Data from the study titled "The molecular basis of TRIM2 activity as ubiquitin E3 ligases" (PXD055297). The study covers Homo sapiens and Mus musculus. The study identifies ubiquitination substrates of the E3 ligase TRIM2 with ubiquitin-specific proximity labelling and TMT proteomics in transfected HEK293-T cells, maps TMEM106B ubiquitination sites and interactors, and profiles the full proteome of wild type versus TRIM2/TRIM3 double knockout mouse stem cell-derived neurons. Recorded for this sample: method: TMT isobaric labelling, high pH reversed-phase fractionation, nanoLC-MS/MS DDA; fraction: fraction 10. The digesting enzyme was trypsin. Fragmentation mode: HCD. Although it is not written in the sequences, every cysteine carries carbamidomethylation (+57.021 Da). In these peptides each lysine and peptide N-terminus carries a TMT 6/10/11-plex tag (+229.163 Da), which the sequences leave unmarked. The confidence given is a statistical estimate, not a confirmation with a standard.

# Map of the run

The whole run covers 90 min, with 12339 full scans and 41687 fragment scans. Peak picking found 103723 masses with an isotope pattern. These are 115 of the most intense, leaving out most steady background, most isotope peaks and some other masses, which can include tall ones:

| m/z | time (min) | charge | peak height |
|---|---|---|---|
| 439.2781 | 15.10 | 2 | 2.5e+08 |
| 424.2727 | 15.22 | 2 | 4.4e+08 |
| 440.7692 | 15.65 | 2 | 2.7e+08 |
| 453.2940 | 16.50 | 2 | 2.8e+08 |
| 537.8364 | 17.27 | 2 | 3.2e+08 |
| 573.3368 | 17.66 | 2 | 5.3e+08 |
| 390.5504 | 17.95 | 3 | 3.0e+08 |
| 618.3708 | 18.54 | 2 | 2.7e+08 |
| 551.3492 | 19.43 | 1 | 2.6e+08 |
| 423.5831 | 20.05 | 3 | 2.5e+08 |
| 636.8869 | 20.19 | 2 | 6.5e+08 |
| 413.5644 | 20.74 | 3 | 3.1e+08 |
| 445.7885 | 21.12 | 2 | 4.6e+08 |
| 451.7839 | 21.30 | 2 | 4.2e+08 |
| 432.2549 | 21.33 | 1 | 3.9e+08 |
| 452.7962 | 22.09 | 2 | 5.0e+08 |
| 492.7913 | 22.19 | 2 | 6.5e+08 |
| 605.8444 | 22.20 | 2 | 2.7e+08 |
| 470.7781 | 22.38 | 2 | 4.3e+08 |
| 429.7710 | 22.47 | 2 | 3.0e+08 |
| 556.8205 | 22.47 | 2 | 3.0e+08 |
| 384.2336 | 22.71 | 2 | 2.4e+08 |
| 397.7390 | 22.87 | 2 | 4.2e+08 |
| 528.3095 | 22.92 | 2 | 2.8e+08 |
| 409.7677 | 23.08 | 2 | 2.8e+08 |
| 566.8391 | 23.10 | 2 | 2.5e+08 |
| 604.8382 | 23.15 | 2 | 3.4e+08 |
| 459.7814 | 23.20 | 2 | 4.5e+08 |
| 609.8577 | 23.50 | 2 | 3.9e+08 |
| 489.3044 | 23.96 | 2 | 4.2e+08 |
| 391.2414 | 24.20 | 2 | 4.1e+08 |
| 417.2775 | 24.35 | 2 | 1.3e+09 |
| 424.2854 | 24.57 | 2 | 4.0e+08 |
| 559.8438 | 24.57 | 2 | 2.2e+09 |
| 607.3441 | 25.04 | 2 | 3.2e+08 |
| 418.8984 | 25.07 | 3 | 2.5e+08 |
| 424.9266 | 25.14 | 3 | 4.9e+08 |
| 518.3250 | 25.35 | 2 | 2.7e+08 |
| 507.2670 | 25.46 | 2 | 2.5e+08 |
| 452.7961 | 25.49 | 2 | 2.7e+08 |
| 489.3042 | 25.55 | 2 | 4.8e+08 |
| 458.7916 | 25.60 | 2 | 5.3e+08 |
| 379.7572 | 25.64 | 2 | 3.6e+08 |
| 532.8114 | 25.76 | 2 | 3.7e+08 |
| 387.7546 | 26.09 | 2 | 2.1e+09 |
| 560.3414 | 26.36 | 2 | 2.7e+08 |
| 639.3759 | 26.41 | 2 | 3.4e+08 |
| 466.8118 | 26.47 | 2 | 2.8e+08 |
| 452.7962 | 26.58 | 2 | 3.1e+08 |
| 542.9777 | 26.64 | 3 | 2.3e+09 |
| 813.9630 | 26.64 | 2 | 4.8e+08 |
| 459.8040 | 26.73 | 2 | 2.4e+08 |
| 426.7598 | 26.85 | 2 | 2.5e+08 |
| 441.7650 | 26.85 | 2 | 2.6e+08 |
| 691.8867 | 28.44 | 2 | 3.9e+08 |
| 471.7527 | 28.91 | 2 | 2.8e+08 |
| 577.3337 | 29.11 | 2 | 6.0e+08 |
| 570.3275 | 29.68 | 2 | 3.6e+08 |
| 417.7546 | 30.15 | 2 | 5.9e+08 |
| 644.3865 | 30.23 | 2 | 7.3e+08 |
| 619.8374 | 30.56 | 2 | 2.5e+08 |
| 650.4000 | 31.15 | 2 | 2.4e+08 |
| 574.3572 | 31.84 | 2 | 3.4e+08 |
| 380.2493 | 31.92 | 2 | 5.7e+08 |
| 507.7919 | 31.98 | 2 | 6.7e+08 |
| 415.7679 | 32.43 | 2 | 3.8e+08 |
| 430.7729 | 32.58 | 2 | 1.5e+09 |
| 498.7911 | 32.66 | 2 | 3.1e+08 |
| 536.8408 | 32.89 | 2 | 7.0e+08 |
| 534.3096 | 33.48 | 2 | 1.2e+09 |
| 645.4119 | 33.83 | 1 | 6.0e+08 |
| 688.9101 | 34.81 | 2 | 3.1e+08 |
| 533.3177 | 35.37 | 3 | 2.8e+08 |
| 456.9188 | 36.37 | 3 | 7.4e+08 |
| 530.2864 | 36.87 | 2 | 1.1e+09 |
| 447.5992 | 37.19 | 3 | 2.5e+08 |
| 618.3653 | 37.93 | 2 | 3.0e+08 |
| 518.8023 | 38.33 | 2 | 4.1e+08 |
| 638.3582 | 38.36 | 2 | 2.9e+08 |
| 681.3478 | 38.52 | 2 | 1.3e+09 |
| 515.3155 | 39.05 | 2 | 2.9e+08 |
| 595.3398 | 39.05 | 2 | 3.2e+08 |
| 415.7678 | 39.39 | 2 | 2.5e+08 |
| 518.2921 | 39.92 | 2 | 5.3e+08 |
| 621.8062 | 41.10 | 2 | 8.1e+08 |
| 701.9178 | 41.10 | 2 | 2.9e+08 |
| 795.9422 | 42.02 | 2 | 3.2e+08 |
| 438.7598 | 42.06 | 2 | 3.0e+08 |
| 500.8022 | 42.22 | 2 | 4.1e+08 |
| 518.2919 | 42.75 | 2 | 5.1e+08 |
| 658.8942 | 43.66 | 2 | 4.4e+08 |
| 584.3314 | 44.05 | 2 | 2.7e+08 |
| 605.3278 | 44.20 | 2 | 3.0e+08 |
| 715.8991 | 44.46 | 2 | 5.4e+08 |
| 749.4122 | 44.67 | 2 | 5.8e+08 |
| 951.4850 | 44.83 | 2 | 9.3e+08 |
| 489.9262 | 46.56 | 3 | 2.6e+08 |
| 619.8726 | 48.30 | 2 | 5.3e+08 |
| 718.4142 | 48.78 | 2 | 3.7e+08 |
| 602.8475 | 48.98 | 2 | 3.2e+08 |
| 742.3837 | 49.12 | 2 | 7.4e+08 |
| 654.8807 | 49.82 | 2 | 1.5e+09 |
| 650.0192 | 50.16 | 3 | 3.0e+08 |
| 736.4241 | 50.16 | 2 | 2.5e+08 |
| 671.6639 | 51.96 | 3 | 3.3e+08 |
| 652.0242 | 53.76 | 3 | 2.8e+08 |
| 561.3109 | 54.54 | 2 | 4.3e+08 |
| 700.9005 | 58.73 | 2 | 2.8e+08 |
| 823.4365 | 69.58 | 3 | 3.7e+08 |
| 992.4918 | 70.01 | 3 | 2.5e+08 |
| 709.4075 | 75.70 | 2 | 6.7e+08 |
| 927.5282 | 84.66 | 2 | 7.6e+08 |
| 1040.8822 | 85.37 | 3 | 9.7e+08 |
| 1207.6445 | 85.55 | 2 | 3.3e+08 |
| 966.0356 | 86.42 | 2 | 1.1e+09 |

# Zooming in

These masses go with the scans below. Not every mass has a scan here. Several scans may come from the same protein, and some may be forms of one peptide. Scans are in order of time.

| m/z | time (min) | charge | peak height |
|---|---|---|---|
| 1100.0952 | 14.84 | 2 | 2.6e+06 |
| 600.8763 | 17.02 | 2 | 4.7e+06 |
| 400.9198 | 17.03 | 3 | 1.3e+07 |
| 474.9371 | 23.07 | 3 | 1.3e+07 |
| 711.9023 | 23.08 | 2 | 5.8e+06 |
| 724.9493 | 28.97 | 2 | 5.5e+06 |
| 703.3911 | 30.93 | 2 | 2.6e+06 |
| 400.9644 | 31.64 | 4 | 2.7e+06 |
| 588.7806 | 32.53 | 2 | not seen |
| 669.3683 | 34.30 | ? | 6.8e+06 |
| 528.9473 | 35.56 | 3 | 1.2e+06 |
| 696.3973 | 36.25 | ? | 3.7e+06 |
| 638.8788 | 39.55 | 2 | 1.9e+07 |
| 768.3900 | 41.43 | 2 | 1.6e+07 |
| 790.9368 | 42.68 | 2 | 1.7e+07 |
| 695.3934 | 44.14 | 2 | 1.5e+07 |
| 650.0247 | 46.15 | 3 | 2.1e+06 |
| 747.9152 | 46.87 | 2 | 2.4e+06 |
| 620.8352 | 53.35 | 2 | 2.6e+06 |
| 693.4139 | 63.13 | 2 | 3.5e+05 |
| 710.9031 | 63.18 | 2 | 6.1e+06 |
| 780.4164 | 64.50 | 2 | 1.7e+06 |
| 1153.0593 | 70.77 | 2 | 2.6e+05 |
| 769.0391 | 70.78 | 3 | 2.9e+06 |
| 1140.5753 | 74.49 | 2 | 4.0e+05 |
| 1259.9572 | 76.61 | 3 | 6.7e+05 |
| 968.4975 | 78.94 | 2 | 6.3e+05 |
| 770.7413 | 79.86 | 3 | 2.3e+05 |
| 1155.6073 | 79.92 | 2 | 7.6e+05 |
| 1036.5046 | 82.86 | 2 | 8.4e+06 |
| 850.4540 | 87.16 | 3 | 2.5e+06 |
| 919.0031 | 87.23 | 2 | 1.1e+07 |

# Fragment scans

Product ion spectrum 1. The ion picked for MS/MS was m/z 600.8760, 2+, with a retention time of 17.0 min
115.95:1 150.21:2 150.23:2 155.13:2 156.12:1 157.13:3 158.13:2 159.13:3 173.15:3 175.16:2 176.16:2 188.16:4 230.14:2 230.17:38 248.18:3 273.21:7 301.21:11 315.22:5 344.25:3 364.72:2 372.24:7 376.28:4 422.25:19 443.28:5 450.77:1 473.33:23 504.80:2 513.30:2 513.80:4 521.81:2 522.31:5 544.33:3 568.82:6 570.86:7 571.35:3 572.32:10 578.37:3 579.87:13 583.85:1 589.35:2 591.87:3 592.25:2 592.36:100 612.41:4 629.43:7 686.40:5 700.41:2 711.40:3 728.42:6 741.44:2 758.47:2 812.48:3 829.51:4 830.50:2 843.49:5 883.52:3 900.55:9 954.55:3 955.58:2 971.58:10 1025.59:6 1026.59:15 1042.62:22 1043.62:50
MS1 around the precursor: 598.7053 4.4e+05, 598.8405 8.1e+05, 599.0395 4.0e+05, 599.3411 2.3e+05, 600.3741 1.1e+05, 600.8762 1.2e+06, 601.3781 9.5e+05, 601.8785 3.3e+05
Annotation: {"y1 +K": 376.28, "y2 +P": 473.33, "y3 +R": 629.43, "y4 +E": 758.47, "y5 +A": 829.51, "y6 +A": 900.55, "y6^2+": 450.77, "b1 +A": 301.21, "b2 +A": 372.24, "b3 +A": 443.28, "b4 +E": 572.32, "b5 +R": 728.42, "b5^2+": 364.72, "y3-17": 612.41, "y4-17": 741.44, "y5-17": 812.48, "y6-17": 883.52, "b5-17": 711.40, "a1": 273.21, "a2": 344.25, "a4": 544.33, "precursor-18^2+": 591.87, "precursor-17^2+": 592.36, "intact tag": 230.17}
Best match: AAAERPK, almost certain, 99%
From: DNA topoisomerase 2-beta (Top2b, Q64511)

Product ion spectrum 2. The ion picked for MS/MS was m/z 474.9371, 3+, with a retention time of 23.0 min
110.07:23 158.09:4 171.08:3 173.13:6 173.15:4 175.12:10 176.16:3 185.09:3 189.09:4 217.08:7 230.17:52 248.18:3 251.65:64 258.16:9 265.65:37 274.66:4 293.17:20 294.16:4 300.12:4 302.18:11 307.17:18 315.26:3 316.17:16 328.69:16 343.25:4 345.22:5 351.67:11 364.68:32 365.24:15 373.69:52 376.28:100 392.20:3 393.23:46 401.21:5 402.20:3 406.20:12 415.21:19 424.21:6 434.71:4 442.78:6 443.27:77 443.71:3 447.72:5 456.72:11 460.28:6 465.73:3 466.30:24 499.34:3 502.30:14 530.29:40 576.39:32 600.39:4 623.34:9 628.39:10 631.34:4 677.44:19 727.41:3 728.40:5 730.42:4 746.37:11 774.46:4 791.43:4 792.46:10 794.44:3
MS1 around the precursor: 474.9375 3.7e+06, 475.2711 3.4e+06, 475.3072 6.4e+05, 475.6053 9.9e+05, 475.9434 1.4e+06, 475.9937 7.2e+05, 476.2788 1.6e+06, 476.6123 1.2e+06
Annotation: {"y1 +K": 376.28, "y3 +TV": 576.39, "y4 +T": 677.44, "b1 +Y": 393.23, "b2 +H": 530.29, "b2^2+": 265.65, "b3 +T": 631.34, "b3^2+": 316.17, "b4 +D": 746.37, "b4^2+": 373.69, "b5^2+ +T": 424.21, "y5-18": 774.46, "b3-18^2+": 307.17, "b4-18^2+": 364.68, "b5-18^2+": 415.21, "b6-18^2+": 465.73, "a1": 365.24, "a2": 502.30, "internal-TD-28": 189.09, "internal-TD": 217.08, "H immonium": 110.07, "intact tag": 230.17}
Best match: YHTDTTVK, almost certain, 98%
From: DNA topoisomerase 2-beta (Top2b, Q64511) (or a close relative)

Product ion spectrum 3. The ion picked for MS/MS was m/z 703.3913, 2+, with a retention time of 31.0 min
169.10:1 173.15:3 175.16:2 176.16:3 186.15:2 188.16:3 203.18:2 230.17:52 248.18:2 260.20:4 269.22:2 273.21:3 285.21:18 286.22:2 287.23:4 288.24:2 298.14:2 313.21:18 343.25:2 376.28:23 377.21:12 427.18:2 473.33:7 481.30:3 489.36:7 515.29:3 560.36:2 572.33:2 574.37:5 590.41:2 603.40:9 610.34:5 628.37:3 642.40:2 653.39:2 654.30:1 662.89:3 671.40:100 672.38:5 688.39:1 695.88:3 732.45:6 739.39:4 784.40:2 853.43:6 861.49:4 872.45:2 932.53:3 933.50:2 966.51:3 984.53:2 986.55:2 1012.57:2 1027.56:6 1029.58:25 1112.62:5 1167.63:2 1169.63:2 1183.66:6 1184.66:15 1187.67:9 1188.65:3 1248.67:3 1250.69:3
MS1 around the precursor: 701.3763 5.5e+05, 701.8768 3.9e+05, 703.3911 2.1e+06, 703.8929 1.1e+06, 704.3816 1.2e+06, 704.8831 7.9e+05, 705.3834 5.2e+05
Annotation: {"y1 +K": 376.28, "y2 +L": 489.36, "y3 +N": 603.40, "y4 +E": 732.45, "y5 +E": 861.49, "y6 +A": 932.53, "y7 +P": 1029.58, "y7^2+": 515.29, "b1 +M[Oxidation]": 377.21, "b3-64": 481.30, "b4-64": 610.34, "b5-64": 739.39, "b6-64": 853.43, "b7-64": 966.51, "precursor-64^2+": 671.40, "internal-PAE": 298.14, "internal-PAEE": 427.18, "intact tag": 230.17}
Best match: M[Oxidation]PAEENLK, almost certain, 99%
From: Synaptosomal-associated protein 47 (Snap47, Q8R570)

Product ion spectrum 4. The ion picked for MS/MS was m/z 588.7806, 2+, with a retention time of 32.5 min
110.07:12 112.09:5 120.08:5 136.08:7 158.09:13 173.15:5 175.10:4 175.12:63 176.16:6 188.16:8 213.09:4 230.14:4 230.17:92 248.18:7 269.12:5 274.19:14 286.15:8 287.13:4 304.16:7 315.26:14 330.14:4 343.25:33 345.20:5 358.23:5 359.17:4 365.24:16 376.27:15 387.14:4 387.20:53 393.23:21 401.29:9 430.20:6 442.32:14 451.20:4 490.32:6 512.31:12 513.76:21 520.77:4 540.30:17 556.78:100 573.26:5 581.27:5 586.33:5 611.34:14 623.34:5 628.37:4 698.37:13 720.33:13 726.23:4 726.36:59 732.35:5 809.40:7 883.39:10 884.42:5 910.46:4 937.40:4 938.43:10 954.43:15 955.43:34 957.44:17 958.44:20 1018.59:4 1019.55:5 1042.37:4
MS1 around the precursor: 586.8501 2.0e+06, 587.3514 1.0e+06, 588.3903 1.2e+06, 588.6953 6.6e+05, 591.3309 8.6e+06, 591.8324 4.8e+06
Annotation: {"y1 +R": 175.12, "y2 +E": 304.16, "y3 +M[Oxidation]": 451.20, "b1 +Y": 393.23, "b2 +F": 540.30, "b3 +A": 611.34, "b4 +D": 726.36, "y1-17": 158.09, "y2-18": 286.15, "y2-17": 287.13, "y3-64": 387.20, "y5-64": 573.26, "y6-64": 720.33, "b5-64": 809.40, "a1": 365.24, "a2": 512.31, "a4": 698.37, "precursor-64^2+": 556.78, "R-17 immonium": 112.09, "F immonium": 120.08, "Y immonium": 136.08, "intact tag": 230.17}
Best match: YFADM[Oxidation]ER, almost certain, 99%
From: DNA topoisomerase 2-beta (Top2b, Q64511)

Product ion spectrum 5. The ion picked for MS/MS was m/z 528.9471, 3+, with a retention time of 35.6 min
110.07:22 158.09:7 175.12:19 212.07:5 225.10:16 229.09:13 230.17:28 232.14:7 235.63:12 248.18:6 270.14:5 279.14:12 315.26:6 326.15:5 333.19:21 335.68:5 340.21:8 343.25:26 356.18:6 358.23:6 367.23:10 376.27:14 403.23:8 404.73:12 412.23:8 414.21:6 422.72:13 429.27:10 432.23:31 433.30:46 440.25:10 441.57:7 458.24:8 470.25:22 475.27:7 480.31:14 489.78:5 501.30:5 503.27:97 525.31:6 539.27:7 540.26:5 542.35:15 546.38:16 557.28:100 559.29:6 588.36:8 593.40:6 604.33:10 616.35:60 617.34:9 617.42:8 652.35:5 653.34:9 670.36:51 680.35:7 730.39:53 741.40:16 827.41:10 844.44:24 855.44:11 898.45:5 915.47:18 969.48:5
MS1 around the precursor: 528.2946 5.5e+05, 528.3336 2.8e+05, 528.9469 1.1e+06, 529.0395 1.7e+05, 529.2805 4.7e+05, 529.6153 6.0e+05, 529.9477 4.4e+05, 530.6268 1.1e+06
Annotation: {"y1 +R": 175.12, "y2 +G": 232.14, "y3 +T": 333.19, "y4 +H": 470.25, "y4^2+": 235.63, "y5 +S": 557.28, "y5^2+": 279.14, "y6 +I": 670.36, "y6^2+": 335.68, "y7 +A": 741.40, "y8 +N": 855.44, "y9 +N": 969.48, "b2 +SD": 432.23, "b3 +A": 503.27, "b4 +L": 616.35, "b5 +N": 730.39, "b6 +N": 844.44, "b7 +A": 915.47, "y1-17": 158.09, "y5-18": 539.27, "y5-17": 540.26, "y5-18^2+": 270.14, "y6-18": 652.35, "y6-17": 653.34, "b6-17": 827.41, "b7-17": 898.45, "a3": 475.27, "a4": 588.36, "internal-SH": 225.10, "internal-NN": 229.09, "internal-SHT": 326.15, "H immonium": 110.07, "intact tag": 230.17}
Best match: SDALNNAISHTGR, almost certain, 99%
From: Sorting nexin-33 (Snx33, Q4VAA7)

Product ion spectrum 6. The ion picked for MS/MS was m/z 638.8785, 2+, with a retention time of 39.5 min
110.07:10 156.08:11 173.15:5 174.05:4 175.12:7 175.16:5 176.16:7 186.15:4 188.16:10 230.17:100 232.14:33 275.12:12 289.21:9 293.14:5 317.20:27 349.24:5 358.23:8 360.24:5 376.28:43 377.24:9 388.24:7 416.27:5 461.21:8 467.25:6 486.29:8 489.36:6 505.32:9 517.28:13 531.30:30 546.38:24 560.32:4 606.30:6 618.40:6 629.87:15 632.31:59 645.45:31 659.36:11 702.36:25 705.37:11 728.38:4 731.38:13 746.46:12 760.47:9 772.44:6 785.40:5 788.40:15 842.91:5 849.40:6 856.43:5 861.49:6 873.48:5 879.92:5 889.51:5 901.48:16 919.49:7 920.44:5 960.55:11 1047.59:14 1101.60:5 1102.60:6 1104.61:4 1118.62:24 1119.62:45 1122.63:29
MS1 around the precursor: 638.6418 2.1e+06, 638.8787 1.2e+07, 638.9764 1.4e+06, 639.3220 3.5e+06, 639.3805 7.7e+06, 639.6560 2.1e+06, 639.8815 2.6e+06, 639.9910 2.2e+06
Annotation: {"y1 +K": 376.28, "y2 +L": 489.36, "y3 +G": 546.38, "y4 +V": 645.45, "y5 +D": 760.47, "y6 +E": 889.51, "y7 +A": 960.55, "b1 +S": 317.20, "b2 +A": 388.24, "b3 +E": 517.28, "b4 +D": 632.31, "b5 +V": 731.38, "b6 +G": 788.40, "b7 +L": 901.48, "a1": 289.21, "a2": 360.24, "a7": 873.48, "precursor-18^2+": 629.87, "intact tag": 230.17}
Best match: SAEDVGLK, almost certain, 99%
From: Replication protein A 70 kDa DNA-binding subunit (Rpa1, Q8VEE4)

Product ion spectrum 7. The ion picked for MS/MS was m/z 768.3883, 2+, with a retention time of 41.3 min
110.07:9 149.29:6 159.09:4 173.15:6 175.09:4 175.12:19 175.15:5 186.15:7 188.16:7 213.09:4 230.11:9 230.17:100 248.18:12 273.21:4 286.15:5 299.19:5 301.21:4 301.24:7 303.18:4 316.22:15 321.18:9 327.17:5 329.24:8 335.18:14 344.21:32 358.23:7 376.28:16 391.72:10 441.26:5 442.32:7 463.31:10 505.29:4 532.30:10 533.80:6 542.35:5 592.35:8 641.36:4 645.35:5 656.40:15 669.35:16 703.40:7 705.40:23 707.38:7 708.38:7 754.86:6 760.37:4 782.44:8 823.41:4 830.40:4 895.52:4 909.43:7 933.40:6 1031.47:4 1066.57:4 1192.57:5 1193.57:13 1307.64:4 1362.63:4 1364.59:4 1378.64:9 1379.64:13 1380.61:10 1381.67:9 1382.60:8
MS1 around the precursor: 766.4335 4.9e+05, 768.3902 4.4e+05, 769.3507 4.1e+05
Annotation: {"y1 +K": 376.28, "y2 +S": 463.31, "y3 +E": 592.35, "y4 +D": 707.38, "y6 +SD": 909.43, "y8 +PW": 1192.57, "b1 +N": 344.21, "b2 +P": 441.26, "a1": 316.22, "W immonium": 159.09, "intact tag": 230.17}
Best match: NPWSDDESK, almost certain, 99%
From: DNA topoisomerase 2-beta (Top2b, Q64511)

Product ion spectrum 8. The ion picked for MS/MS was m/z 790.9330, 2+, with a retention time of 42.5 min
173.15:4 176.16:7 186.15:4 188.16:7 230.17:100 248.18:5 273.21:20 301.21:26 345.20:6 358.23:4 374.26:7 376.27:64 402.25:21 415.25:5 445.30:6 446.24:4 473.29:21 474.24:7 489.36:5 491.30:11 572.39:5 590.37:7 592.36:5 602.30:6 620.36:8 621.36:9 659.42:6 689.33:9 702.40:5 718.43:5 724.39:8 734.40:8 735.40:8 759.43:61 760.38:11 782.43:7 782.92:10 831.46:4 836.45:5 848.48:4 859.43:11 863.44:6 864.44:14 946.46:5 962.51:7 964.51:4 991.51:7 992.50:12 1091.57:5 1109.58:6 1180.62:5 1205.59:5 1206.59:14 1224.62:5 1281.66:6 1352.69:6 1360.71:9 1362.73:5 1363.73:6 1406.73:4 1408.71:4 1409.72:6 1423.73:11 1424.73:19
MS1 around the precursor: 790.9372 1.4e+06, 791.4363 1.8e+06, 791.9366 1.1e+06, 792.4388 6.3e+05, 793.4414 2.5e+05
Annotation: {"y1 +K": 376.27, "y2 +D": 491.30, "y3 +V": 590.37, "y4 +Q": 718.43, "b1 +A": 301.21, "b2 +T": 402.25, "b3 +A": 473.29, "b4 +F": 620.36, "b5 +N": 734.40, "b6 +E": 863.44, "b7 +Q": 991.51, "b9 +VD": 1205.59, "y7-17": 1091.57, "a1": 273.21, "a2": 374.26, "a3": 445.30, "a4": 592.36, "precursor-17^2+": 782.43, "intact tag": 230.17, "precursor-17^2+ iso1": 782.92}
Best match: ATAFNEQVDK, highly likely, 90%
From: Replication protein A 70 kDa DNA-binding subunit (Rpa1, Q8VEE4)

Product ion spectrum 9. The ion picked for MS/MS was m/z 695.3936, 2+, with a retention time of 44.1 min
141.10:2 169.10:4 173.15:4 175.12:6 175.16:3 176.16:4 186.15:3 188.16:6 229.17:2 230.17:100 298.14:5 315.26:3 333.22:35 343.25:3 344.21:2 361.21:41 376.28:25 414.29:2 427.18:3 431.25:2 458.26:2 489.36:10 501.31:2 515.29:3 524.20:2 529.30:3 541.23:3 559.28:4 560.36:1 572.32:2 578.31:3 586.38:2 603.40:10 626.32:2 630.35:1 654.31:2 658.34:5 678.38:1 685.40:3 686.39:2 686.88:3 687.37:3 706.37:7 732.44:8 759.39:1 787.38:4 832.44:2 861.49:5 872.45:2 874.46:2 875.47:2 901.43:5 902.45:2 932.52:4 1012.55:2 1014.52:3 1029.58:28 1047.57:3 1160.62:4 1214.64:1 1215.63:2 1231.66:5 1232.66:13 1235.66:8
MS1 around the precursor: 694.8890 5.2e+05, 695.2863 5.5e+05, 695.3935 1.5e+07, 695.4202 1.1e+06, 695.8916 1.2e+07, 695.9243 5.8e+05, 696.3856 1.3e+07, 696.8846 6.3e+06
Against scan 3, the neutral mass is about 16.00 Da lighter. Recurring here: scan 3's y1, y2, y3, y4, y5, y6, y7 and y7^2+. Moved by the same mass: scan 3's b1 to 361.21.
Annotation: {"y1 +K": 376.28, "y2 +L": 489.36, "y3 +N": 603.40, "y4 +E": 732.44, "y5 +E": 861.49, "y5^2+": 431.25, "y6 +A": 932.52, "y7 +P": 1029.58, "y7^2+": 515.29, "b1 +M": 361.21, "b2 +P": 458.26, "b3 +A": 529.30, "b4 +E": 658.34, "b5 +E": 787.38, "b6 +N": 901.43, "b7 +L": 1014.52, "y3-17": 586.38, "y7-17": 1012.55, "a1": 333.22, "a3": 501.31, "a4": 630.35, "a5": 759.39, "precursor-18^2+": 686.39, "precursor-17^2+": 686.88, "internal-PA-28": 141.10, "internal-PA": 169.10, "internal-PAE": 298.14, "internal-PAEE": 427.18, "internal-PAEEN": 541.23, "internal-PAEENL": 654.31, "intact tag": 230.17}
Best match: MPAEENLK, almost certain, 99%
From: Synaptosomal-associated protein 47 (Snap47, Q8R570)

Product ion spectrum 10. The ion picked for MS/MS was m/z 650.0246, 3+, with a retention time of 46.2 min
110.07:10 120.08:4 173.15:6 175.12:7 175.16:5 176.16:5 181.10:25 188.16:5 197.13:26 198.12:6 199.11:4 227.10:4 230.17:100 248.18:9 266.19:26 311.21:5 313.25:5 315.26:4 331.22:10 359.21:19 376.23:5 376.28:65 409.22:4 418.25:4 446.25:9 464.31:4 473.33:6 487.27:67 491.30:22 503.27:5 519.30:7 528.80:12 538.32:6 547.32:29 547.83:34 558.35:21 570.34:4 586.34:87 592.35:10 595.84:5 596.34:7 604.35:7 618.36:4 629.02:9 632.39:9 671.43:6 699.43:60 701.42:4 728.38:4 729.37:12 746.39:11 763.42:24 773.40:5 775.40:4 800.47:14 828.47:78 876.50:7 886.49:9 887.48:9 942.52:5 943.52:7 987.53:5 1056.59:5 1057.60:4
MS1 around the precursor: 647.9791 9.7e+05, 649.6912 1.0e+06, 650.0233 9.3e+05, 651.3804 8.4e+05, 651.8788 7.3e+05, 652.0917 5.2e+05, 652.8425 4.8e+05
Annotation: {"y1 +K": 376.28, "y2 +D": 491.30, "y3 +T": 592.35, "y5 +NG": 763.42, "y6 +L": 876.50, "b1 +E": 359.21, "b2 +Q": 487.27, "b3 +V": 586.34, "b4 +L": 699.43, "b5 +E": 828.47, "y5-17": 746.39, "y7-18^2+": 503.27, "y8-64": 1056.59, "a1": 331.22, "a3": 558.35, "a4": 671.43, "a5": 800.47, "internal-EP-28": 199.11, "internal-EP": 227.10, "intact tag": 230.17}
Best match: EQVLEPM[Oxidation]LNGTDK, highly likely, 90%
From: DNA topoisomerase 2-beta (Top2b, Q64511)

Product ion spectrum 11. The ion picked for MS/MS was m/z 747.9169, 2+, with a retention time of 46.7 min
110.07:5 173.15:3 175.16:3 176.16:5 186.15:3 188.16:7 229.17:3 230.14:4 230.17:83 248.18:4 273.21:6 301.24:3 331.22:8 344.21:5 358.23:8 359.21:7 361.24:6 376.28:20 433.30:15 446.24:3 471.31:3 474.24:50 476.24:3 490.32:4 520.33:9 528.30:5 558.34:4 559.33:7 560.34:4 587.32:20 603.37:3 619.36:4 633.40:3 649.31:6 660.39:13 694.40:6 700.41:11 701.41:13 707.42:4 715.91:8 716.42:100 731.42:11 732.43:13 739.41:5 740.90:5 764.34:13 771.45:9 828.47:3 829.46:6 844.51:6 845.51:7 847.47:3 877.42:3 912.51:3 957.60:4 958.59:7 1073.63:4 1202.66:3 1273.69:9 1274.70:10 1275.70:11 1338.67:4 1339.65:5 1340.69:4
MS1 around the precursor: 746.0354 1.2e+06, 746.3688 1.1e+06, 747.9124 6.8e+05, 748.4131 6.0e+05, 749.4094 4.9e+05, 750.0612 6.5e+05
Annotation: {"y1 +K": 376.28, "y2 +G": 433.30, "y3 +S": 520.33, "b1 +E": 359.21, "b2 +D": 474.24, "b3 +I": 587.32, "b4 +L": 700.41, "b5 +A": 771.45, "b6 +G": 828.47, "y4-64": 603.37, "y5-64": 660.39, "y6-64": 731.42, "y7-64": 844.51, "y8-64": 957.60, "a1": 331.22, "a2": 446.24, "a3": 559.33, "precursor-64^2+": 715.91, "precursor-17^2+": 739.41, "intact tag": 230.17}
Best match: EDILAGM[Oxidation]SGK, almost certain, 99%
From: DNA topoisomerase 2-beta (Top2b, Q64511)

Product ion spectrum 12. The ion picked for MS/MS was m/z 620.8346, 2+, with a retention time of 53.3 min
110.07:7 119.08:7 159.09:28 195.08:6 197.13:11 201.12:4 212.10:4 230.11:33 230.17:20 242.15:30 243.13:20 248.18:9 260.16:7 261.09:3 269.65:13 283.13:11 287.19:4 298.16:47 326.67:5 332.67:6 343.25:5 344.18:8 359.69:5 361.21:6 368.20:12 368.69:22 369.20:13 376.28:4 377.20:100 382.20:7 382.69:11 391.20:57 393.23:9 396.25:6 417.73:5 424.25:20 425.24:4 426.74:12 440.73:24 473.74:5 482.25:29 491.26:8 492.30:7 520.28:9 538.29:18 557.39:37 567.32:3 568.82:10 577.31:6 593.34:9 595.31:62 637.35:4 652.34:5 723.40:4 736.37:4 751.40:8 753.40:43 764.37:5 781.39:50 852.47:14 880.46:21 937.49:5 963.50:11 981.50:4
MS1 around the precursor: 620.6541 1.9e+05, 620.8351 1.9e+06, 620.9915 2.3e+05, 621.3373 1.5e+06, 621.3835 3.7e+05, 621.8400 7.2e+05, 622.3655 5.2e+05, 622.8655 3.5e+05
Annotation: {"y2 +QI": 260.16, "y3 +T": 361.21, "b1 +G": 287.19, "b2 +H": 424.25, "b3 +N": 538.29, "b4 +G": 595.31, "b4^2+": 298.16, "b5 +W": 781.39, "b5^2+": 391.20, "b6 +V": 880.46, "b6^2+": 440.73, "b7 +T": 981.50, "b7^2+": 491.26, "y2-18": 242.15, "y2-17": 243.13, "y3-17": 344.18, "b3-18": 520.28, "b4-18": 577.31, "b5-17": 764.37, "b5-18^2+": 382.20, "b5-17^2+": 382.69, "b7-18": 963.50, "b7-18^2+": 482.25, "a2": 396.25, "a4": 567.32, "a5": 753.40, "a6": 852.47, "internal-VT": 201.12, "internal-TQ-18": 212.10, "internal-TQ": 230.11, "H immonium": 110.07, "W immonium": 159.09, "intact tag": 230.17}
Best match: GHNGWVTQI, almost certain, 99%
From: Small ribosomal subunit protein RACK1 (Rack1, P68040)

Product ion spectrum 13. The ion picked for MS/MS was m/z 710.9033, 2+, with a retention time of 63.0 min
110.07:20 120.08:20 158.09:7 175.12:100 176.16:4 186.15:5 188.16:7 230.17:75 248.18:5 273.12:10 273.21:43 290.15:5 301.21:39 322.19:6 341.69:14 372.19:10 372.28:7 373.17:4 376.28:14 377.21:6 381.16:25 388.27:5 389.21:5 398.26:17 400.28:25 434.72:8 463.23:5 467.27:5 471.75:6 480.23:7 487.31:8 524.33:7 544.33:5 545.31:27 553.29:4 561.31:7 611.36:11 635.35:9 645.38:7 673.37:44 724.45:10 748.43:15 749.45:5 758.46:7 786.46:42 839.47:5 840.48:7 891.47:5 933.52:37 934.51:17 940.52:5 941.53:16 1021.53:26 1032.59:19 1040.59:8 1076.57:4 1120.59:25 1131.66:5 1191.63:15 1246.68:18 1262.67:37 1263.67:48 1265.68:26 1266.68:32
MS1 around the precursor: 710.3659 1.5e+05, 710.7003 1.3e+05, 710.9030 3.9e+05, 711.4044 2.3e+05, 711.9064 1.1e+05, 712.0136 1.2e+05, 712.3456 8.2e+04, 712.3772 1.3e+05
Annotation: {"y1 +R": 175.12, "y2 +D": 290.15, "y3 +V": 389.21, "y5 +FV": 635.35, "y6 +I": 748.43, "y9 +SGE": 1021.53, "y10 +V": 1120.59, "b1 +A": 301.21, "b2 +V": 400.28, "b3 +S": 487.31, "b4 +G": 544.33, "b5 +E": 673.37, "b6 +I": 786.46, "b7 +F": 933.52, "b8 +V": 1032.59, "b9 +V": 1131.66, "b10 +D": 1246.68, "y1-17": 158.09, "y2-17": 273.12, "y3-17": 372.19, "a1": 273.21, "a2": 372.28, "a5": 645.38, "a6": 758.46, "internal-VSGE": 373.17, "F immonium": 120.08, "intact tag": 230.17}
Best match: AVSGEIFVVDR, almost certain, 99%
From: DNA topoisomerase 2-beta (Top2b, Q64511)

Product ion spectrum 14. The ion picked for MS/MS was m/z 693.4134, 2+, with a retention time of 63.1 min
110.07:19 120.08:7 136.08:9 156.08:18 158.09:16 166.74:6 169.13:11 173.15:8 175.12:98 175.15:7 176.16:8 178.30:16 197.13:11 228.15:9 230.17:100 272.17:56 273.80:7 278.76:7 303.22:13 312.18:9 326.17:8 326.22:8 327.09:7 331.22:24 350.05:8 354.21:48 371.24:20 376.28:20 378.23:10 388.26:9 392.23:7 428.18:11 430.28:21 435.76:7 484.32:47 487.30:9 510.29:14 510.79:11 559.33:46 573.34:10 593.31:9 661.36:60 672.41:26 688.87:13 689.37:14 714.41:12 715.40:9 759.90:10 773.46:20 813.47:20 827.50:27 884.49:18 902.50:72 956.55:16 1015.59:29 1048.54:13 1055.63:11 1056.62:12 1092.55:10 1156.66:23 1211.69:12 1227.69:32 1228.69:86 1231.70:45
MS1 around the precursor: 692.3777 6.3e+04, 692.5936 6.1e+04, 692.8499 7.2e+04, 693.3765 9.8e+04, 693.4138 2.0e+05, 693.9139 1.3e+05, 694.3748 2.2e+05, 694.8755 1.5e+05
Annotation: {"y1 +R": 175.12, "y3 +PV": 371.24, "y4 +L": 484.32, "y6 +TE": 714.41, "y7 +I": 827.50, "y8 +E": 956.55, "b1 +T": 331.22, "b2 +V": 430.28, "b3 +E": 559.33, "b4 +I": 672.41, "b5 +T": 773.46, "b6 +E": 902.50, "b7 +L": 1015.59, "b9 +PV": 1211.69, "y1-17": 158.09, "y3-17": 354.21, "b6-18": 884.49, "a1": 303.22, "internal-PV-28": 169.13, "internal-PV": 197.13, "intact tag": 230.17}
Best match: TVEITELPVR, almost certain, 99%
From: DNA topoisomerase 2-beta (Top2b, Q64511)

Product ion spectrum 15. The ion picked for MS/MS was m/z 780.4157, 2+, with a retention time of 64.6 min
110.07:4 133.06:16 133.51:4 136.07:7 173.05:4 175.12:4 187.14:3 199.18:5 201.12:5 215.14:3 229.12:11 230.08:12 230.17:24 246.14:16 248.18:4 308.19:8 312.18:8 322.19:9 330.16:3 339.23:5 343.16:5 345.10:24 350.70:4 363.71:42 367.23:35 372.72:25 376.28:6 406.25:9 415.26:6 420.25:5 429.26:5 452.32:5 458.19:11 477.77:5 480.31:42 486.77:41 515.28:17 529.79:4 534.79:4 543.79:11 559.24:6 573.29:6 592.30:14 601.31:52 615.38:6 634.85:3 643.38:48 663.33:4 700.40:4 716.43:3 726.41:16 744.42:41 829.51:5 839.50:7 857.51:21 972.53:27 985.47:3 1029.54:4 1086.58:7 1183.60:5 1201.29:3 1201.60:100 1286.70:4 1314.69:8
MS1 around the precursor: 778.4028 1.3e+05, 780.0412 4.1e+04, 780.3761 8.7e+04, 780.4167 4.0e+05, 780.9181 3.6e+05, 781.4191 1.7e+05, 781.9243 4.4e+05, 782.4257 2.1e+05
Annotation: {"y1 +N": 133.06, "y2 +I": 246.14, "b1 +H": 367.23, "b2 +L": 480.31, "b3 +Y": 643.38, "b4 +T": 744.42, "b5 +L": 857.51, "b6 +D": 972.53, "b6^2+": 486.77, "b7^2+ +G": 515.28, "b8 +G": 1086.58, "b8^2+": 543.79, "b9 +D": 1201.60, "b9^2+": 601.31, "b10 +I": 1314.69, "y2-17": 229.12, "b4-18": 726.41, "b5-18": 839.50, "b6-18^2+": 477.77, "b8-18^2+": 534.79, "b9-18": 1183.60, "b9-18^2+": 592.30, "a1": 339.23, "a2": 452.32, "a3": 615.38, "a4": 716.43, "a5": 829.51, "a10": 1286.70, "internal-DG": 173.05, "internal-TL-28": 187.14, "internal-TL": 215.14, "internal-DGG": 230.08, "internal-TLD": 330.16, "internal-LDGG": 343.16, "internal-DGGD": 345.10, "H immonium": 110.07, "Y immonium": 136.07, "intact tag": 230.17}
Best match: HLYTLDGGDIIN, almost certain, 99%
From: Small ribosomal subunit protein RACK1 (Rack1, P68040)

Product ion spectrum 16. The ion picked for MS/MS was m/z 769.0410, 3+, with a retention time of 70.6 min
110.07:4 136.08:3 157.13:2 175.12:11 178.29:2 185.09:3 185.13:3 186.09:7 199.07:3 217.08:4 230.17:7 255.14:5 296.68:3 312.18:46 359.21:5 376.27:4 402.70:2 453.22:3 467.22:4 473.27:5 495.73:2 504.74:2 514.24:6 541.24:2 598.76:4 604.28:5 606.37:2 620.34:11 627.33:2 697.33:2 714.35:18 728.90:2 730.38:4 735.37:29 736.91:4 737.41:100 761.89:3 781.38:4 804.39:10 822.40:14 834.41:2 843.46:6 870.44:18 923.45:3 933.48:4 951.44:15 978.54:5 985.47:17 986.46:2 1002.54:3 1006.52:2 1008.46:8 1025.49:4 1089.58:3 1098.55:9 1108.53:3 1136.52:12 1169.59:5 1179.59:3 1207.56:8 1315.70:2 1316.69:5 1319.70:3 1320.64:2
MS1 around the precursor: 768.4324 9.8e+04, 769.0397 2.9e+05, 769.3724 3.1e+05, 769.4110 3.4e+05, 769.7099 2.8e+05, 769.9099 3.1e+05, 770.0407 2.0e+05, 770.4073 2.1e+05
Annotation: {"y1 +R": 175.12, "y2 +H": 312.18, "y4 +SD": 514.24, "y5 +I": 627.33, "y6 +S": 714.35, "y8 +GV": 870.44, "y9 +D": 985.47, "y10 +L": 1098.55, "y11 +A": 1169.59, "b2 +GW": 473.27, "b3 +F": 620.34, "b4 +D": 735.37, "b5 +S": 822.40, "b6 +E": 951.44, "b7 +G": 1008.46, "b8 +Q": 1136.52, "b9 +A": 1207.56, "b10 +L": 1320.64, "y6-17": 697.33, "b5-18": 804.39, "a6": 923.45, "a8": 1108.53, "internal-AL-28": 157.13, "internal-AL": 185.13, "internal-GQ": 186.09, "internal-SE-18": 199.07, "internal-SE": 217.08, "H immonium": 110.07, "intact tag": 230.17}
Best match: GWFDSEGQALDGVSISDHR, almost certain, 99%
From: Replication protein A 70 kDa DNA-binding subunit (Rpa1, Q8VEE4)

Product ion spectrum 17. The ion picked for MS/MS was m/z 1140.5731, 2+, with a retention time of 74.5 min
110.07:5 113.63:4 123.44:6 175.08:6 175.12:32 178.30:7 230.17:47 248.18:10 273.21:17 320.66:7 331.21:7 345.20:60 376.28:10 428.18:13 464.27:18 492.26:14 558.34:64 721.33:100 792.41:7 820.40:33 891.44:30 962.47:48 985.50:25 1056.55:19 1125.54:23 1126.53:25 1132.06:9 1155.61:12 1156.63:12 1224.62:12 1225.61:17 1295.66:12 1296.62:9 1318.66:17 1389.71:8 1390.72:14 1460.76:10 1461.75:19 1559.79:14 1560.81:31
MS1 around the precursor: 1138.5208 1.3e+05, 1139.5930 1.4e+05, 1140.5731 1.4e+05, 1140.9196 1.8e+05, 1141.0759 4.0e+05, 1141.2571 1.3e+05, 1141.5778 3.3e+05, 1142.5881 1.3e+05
Annotation: {"y1 +R": 175.12, "y3 +GV": 331.21, "y5 +LN": 558.34, "y9": 985.50, "y10 +A": 1056.55, "y11 +V": 1155.61, "y12 +Y": 1318.66, "y13 +A": 1389.71, "y14 +A": 1460.76, "y15 +V": 1559.79, "b1 +D": 345.20, "b2 +F": 492.26, "b5 +GGD": 721.33, "b6 +V": 820.40, "b7 +A": 891.44, "b8 +A": 962.47, "b9 +Y": 1125.54, "b10 +V": 1224.62, "b11 +A": 1295.66, "a2": 464.27, "a6": 792.41, "precursor-17^2+": 1132.06, "internal-PTND": 428.18, "intact tag": 230.17, "b9 iso1": 1126.53, "b10 iso1": 1225.61}
Best match: DFGGDVAAYVAPTNDLNGVR, almost certain, 99%
From: Clustered mitochondria protein homolog (Cluh, Q5SW19)

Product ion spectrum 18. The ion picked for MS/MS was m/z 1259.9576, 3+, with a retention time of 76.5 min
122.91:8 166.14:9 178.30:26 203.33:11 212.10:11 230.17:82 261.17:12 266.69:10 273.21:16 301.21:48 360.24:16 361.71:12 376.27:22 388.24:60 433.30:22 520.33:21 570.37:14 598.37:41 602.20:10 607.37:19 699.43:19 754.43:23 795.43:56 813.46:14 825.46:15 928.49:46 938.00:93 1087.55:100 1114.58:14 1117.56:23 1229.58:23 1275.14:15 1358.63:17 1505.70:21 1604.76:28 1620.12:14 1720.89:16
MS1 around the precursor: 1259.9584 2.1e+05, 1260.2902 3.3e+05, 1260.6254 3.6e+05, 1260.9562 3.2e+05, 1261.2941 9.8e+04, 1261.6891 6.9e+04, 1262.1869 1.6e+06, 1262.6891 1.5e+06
Annotation: {"y1 +K": 376.27, "y2 +G": 433.30, "y3 +S": 520.33, "y4 +S": 607.37, "y5 +F": 754.43, "y6 +A": 825.46, "y8 +EY": 1117.56, "y10^2+ +KD": 795.43, "y13^2+ +GLD": 938.00, "y16^2+ +PSD": 1087.55, "y19^2+ +EFV": 1275.14, "b1 +A": 301.21, "b2 +S": 388.24, "b4 +PI": 598.37, "b5 +T": 699.43, "b6 +N": 813.46, "b7 +D": 928.49, "b9 +GE": 1114.58, "b10 +D": 1229.58, "b11 +E": 1358.63, "b12 +F": 1505.70, "b13 +V": 1604.76, "a1": 273.21, "a2": 360.24, "intact tag": 230.17}
Best match: ASPITNDGEDEFVPSDGLDKDEYAFSSGK, almost certain, 99%
From: DNA topoisomerase 2-beta (Top2b, Q64511)

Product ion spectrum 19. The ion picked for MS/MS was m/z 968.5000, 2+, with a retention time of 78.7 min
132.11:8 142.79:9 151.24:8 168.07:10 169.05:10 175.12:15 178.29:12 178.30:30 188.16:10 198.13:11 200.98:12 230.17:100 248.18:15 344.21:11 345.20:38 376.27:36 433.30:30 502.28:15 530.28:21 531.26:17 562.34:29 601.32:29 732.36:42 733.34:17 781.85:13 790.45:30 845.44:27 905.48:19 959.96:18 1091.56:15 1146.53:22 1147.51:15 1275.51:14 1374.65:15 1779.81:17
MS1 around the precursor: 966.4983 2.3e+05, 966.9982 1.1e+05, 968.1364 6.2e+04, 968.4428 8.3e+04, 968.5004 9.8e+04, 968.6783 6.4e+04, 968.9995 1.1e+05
Annotation: {"y1 +K": 376.27, "y2 +G": 433.30, "y3 +E": 562.34, "y5 +LN[Deamidated]": 790.45, "y6 +D": 905.48, "y7 +W": 1091.56, "b1 +D": 345.20, "b3 +GQ": 530.28, "b4 +A": 601.32, "b5 +M": 732.36, "b6 +L": 845.44, "b8 +WD": 1146.53, "b10 +LN[Deamidated]": 1374.65, "a3": 502.28, "intact tag": 230.17}
Best match: DGQAMLWDLN[Deamidated]EGK, almost certain, 98%
From: Small ribosomal subunit protein RACK1 (Rack1, P68040)

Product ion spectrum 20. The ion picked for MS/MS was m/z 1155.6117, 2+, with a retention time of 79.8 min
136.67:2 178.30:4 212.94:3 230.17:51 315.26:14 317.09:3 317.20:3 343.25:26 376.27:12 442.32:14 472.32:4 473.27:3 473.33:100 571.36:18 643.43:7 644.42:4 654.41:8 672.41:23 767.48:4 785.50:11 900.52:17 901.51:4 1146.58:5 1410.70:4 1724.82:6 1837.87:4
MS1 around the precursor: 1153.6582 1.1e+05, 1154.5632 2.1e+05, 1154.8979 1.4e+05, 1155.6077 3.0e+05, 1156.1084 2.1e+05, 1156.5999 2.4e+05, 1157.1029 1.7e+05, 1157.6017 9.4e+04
Annotation: {"y1 +K": 376.27, "y2 +P": 473.33, "y4 +GI": 643.43, "y11": 1410.70, "b1 +I": 343.25, "b2 +V": 442.32, "b3 +E": 571.36, "b4 +T": 672.41, "b5 +I": 785.50, "b6 +N[Deamidated]": 900.52, "b15": 1837.87, "b4-18": 654.41, "b5-18": 767.48, "a1": 315.26, "a4": 644.42, "intact tag": 230.17}
Best match: IVETIN[Deamidated]SDSDSEFGIPK, almost certain, 99%
From: DNA topoisomerase 2-beta (Top2b, Q64511)

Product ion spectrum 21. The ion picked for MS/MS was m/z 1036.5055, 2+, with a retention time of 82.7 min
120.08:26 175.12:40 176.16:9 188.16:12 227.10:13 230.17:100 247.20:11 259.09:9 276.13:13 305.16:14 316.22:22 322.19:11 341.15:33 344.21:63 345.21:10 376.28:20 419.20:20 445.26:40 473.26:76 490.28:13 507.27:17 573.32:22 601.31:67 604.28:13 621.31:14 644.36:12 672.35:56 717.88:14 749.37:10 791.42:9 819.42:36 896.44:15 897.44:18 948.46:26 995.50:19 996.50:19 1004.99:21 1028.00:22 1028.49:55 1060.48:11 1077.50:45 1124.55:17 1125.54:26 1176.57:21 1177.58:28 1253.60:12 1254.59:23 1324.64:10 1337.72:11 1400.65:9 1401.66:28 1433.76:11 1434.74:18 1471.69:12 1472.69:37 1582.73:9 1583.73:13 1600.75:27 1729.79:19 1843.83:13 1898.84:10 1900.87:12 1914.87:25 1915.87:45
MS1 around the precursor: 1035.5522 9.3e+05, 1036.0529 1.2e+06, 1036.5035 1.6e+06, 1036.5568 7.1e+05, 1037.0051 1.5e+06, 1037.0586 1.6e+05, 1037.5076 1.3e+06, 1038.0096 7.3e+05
Annotation: {"y1 +R": 175.12, "y2 +F": 322.19, "y4 +AN": 507.27, "y5 +N": 621.31, "y6 +Q": 749.37, "y7 +F": 896.44, "y8 +V": 995.50, "y9 +E": 1124.55, "y10 +E": 1253.60, "y11 +F": 1400.65, "y12 +A": 1471.69, "b1 +N": 344.21, "b2 +E": 473.26, "b3 +Q": 601.31, "b4 +A": 672.35, "b5 +F": 819.42, "b6 +E": 948.46, "b7 +E": 1077.50, "b8 +V": 1176.57, "y2-17": 305.16, "y3-17": 419.20, "y5-17": 604.28, "y13-17": 1582.73, "b7-17": 1060.48, "a1": 316.22, "a2": 445.26, "a3": 573.32, "a4": 644.36, "a5": 791.42, "precursor-17^2+": 1028.00, "internal-EE": 259.09, "internal-FQ": 276.13, "F immonium": 120.08, "intact tag": 230.17, "y8 iso1": 996.50, "b8 iso1": 1177.58, "y13-17 iso1": 1583.73}
Best match: NEQAFEEVFQNANFR, almost certain, 99%
From: Replication protein A 70 kDa DNA-binding subunit (Rpa1, Q8VEE4)

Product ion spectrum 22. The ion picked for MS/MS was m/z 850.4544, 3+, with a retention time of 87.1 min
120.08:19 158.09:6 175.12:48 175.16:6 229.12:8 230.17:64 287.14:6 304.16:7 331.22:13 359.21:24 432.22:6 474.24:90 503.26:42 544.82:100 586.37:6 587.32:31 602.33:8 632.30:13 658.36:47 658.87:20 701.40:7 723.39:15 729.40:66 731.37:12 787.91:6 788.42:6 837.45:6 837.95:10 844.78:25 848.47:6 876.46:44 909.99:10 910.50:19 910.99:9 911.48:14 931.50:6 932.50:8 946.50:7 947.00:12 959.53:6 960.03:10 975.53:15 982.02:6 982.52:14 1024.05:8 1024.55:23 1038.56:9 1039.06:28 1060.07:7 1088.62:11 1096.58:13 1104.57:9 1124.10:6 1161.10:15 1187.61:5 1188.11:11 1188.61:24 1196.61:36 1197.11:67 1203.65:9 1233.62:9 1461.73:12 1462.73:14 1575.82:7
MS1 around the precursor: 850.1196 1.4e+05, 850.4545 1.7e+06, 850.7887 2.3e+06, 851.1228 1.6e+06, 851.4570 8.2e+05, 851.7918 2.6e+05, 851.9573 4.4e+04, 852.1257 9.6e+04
Annotation: {"y1 +R": 175.12, "y2 +E": 304.16, "y3 +Q": 432.22, "y4 +A": 503.26, "y5 +E": 632.30, "y6 +V": 731.37, "y7 +K": 1088.62, "y7^2+": 544.82, "y8 +D": 1203.65, "y8^2+": 602.33, "y9^2+ +L": 658.87, "y10^2+ +E": 723.39, "y11^2+ +E": 787.91, "y12^2+ +V": 837.45, "y13^2+ +F": 910.99, "y14^2+ +A": 946.50, "y15^2+ +A": 982.02, "y16^2+ +L": 1038.56, "b1 +E": 359.21, "b2 +D": 474.24, "b3 +L": 587.32, "b4 +A": 658.36, "b5 +A": 729.40, "b6 +F": 876.46, "b7 +V": 975.53, "b8 +E": 1104.57, "b9 +E": 1233.62, "b11 +LD": 1461.73, "b12^2+ +K": 909.99, "b13^2+ +V": 959.53, "b14^2+ +E": 1024.05, "y1-17": 158.09, "y2-17": 287.14, "a1": 331.22, "a5": 701.40, "a6": 848.47, "precursor-17^3+": 844.78, "internal-DL": 229.12, "internal-LDK": 586.37, "F immonium": 120.08, "intact tag": 230.17, "y11^2+ iso1": 788.42, "y12^2+ iso1": 837.95, "b12^2+ iso1": 910.50, "y13^2+ iso1": 911.48, "y14^2+ iso1": 947.00, "b13^2+ iso1": 960.03, "b11 iso1": 1462.73}
Best match: EDLAAFVEELDKVEAQER, almost certain, 99%
From: DNA topoisomerase 2-beta (Top2b, Q64511)

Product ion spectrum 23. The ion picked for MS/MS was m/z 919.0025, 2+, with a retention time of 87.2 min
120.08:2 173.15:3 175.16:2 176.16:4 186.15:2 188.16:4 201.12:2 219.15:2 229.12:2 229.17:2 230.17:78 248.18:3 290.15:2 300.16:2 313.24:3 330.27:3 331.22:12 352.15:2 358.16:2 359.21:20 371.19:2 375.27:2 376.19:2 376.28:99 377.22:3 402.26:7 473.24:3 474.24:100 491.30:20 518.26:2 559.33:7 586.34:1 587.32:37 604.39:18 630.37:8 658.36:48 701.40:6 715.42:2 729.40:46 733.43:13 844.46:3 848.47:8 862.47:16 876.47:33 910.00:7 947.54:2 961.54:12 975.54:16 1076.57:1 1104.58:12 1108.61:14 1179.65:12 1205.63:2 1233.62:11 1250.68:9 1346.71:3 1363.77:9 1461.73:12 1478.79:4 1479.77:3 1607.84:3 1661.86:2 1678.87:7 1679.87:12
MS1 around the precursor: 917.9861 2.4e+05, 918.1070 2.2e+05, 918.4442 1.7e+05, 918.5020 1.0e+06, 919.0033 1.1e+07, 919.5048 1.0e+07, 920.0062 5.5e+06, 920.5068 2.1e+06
Relative to scan 22, this peptide measures about 712.35 Da lighter. The peaks in common include scan 22's b3, b4, b5, b6, b7, b8, b9 and b11. Shifted by that mass: scan 22's y7 to 376.28 (y1 here), y8 to 491.30 (y2 here).
Annotation: {"y1 +K": 376.28, "y2 +D": 491.30, "y3 +L": 604.39, "y4 +E": 733.43, "y5 +E": 862.47, "y6 +V": 961.54, "y7 +F": 1108.61, "y8 +A": 1179.65, "y9 +A": 1250.68, "y10 +L": 1363.77, "y11 +D": 1478.79, "b1 +E": 359.21, "b2 +D": 474.24, "b3 +L": 587.32, "b4 +A": 658.36, "b5 +A": 729.40, "b6 +F": 876.47, "b7 +V": 975.54, "b8 +E": 1104.58, "b9 +E": 1233.62, "b10 +L": 1346.71, "b11 +D": 1461.73, "y4-18": 715.42, "y5-18": 844.46, "a1": 331.22, "a3": 559.33, "a4": 630.37, "a5": 701.40, "a6": 848.47, "a7": 947.54, "a9": 1205.63, "precursor-18^2+": 910.00, "internal-DL-28": 201.12, "internal-DL": 229.12, "internal-AAF": 290.15, "internal-DLA": 300.16, "internal-VEE": 358.16, "internal-DLAA": 371.19, "internal-FVE": 376.19, "F immonium": 120.08, "intact tag": 230.17}
Best match: EDLAAFVEELDK, almost certain, 99%
From: DNA topoisomerase 2-beta (Top2b, Q64511)

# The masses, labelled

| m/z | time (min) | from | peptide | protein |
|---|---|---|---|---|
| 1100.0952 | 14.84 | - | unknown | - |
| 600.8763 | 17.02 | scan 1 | AAAERPK | Top2b |
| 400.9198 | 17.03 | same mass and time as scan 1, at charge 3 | AAAERPK | Top2b |
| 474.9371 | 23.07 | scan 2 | YHTDTTVK | Top2b (or a close relative) |
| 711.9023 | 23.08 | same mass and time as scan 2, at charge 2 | YHTDTTVK | Top2b (or a close relative) |
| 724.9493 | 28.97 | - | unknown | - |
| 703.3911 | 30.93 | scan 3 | M[Oxidation]PAEENLK | Snap47 |
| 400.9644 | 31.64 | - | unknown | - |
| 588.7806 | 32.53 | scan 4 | YFADM[Oxidation]ER | Top2b |
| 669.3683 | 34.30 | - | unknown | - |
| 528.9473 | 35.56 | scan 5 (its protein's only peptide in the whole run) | SDALNNAISHTGR | Snx33 (rests on one peptide) |
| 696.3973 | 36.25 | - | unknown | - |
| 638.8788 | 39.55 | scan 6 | SAEDVGLK | Rpa1 |
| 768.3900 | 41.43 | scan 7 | NPWSDDESK | Top2b |
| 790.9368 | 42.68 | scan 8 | ATAFNEQVDK | Rpa1 |
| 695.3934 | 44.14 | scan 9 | MPAEENLK | Snap47 |
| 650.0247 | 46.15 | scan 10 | EQVLEPM[Oxidation]LNGTDK | Top2b |
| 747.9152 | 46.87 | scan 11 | EDILAGM[Oxidation]SGK | Top2b |
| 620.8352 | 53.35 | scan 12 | GHNGWVTQI | Rack1 |
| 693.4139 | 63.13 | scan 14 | TVEITELPVR | Top2b |
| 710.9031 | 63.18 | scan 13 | AVSGEIFVVDR | Top2b |
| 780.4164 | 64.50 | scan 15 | HLYTLDGGDIIN | Rack1 |
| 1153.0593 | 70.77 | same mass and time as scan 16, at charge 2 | GWFDSEGQALDGVSISDHR | Rpa1 |
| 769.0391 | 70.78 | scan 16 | GWFDSEGQALDGVSISDHR | Rpa1 |
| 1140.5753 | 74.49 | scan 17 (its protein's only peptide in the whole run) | DFGGDVAAYVAPTNDLNGVR | Cluh (rests on one peptide) |
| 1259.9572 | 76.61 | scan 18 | ASPITNDGEDEFVPSDGLDKDEYAFSSGK | Top2b |
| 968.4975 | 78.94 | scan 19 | DGQAMLWDLN[Deamidated]EGK | Rack1 |
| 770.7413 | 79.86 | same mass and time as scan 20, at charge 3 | IVETIN[Deamidated]SDSDSEFGIPK | Top2b |
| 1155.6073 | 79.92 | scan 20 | IVETIN[Deamidated]SDSDSEFGIPK | Top2b |
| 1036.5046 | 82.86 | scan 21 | NEQAFEEVFQNANFR | Rpa1 |
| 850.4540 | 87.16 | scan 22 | EDLAAFVEELDKVEAQER | Top2b |
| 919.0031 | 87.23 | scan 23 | EDLAAFVEELDK | Top2b |

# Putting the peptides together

- Scans 1, 2, 4, 7, 10, 11, 13, 14, 18, 20, 22 and 23: 12 peptides of DNA topoisomerase 2-beta (Top2b, Q64511). These scans cover residues 636-642, 917-927, 929-938, 946-958, 969-976, 1175-1202, 1321-1329, 1351-1357, 1386-1414 and 1503-1519 of its 1612 residues. 1 of the peptides could also come from a close relative.
- Scans 6, 8, 16 and 21: 4 peptides of Replication protein A 70 kDa DNA-binding subunit (Rpa1, Q8VEE4). These scans cover residues 104-111, 244-253, 422-440 and 563-577 of its 623 residues.
- Scans 12, 15 and 19: 3 peptides of Small ribosomal subunit protein RACK1 (Rack1, P68040). These scans cover residues 13-21 and 213-237 of its 317 residues.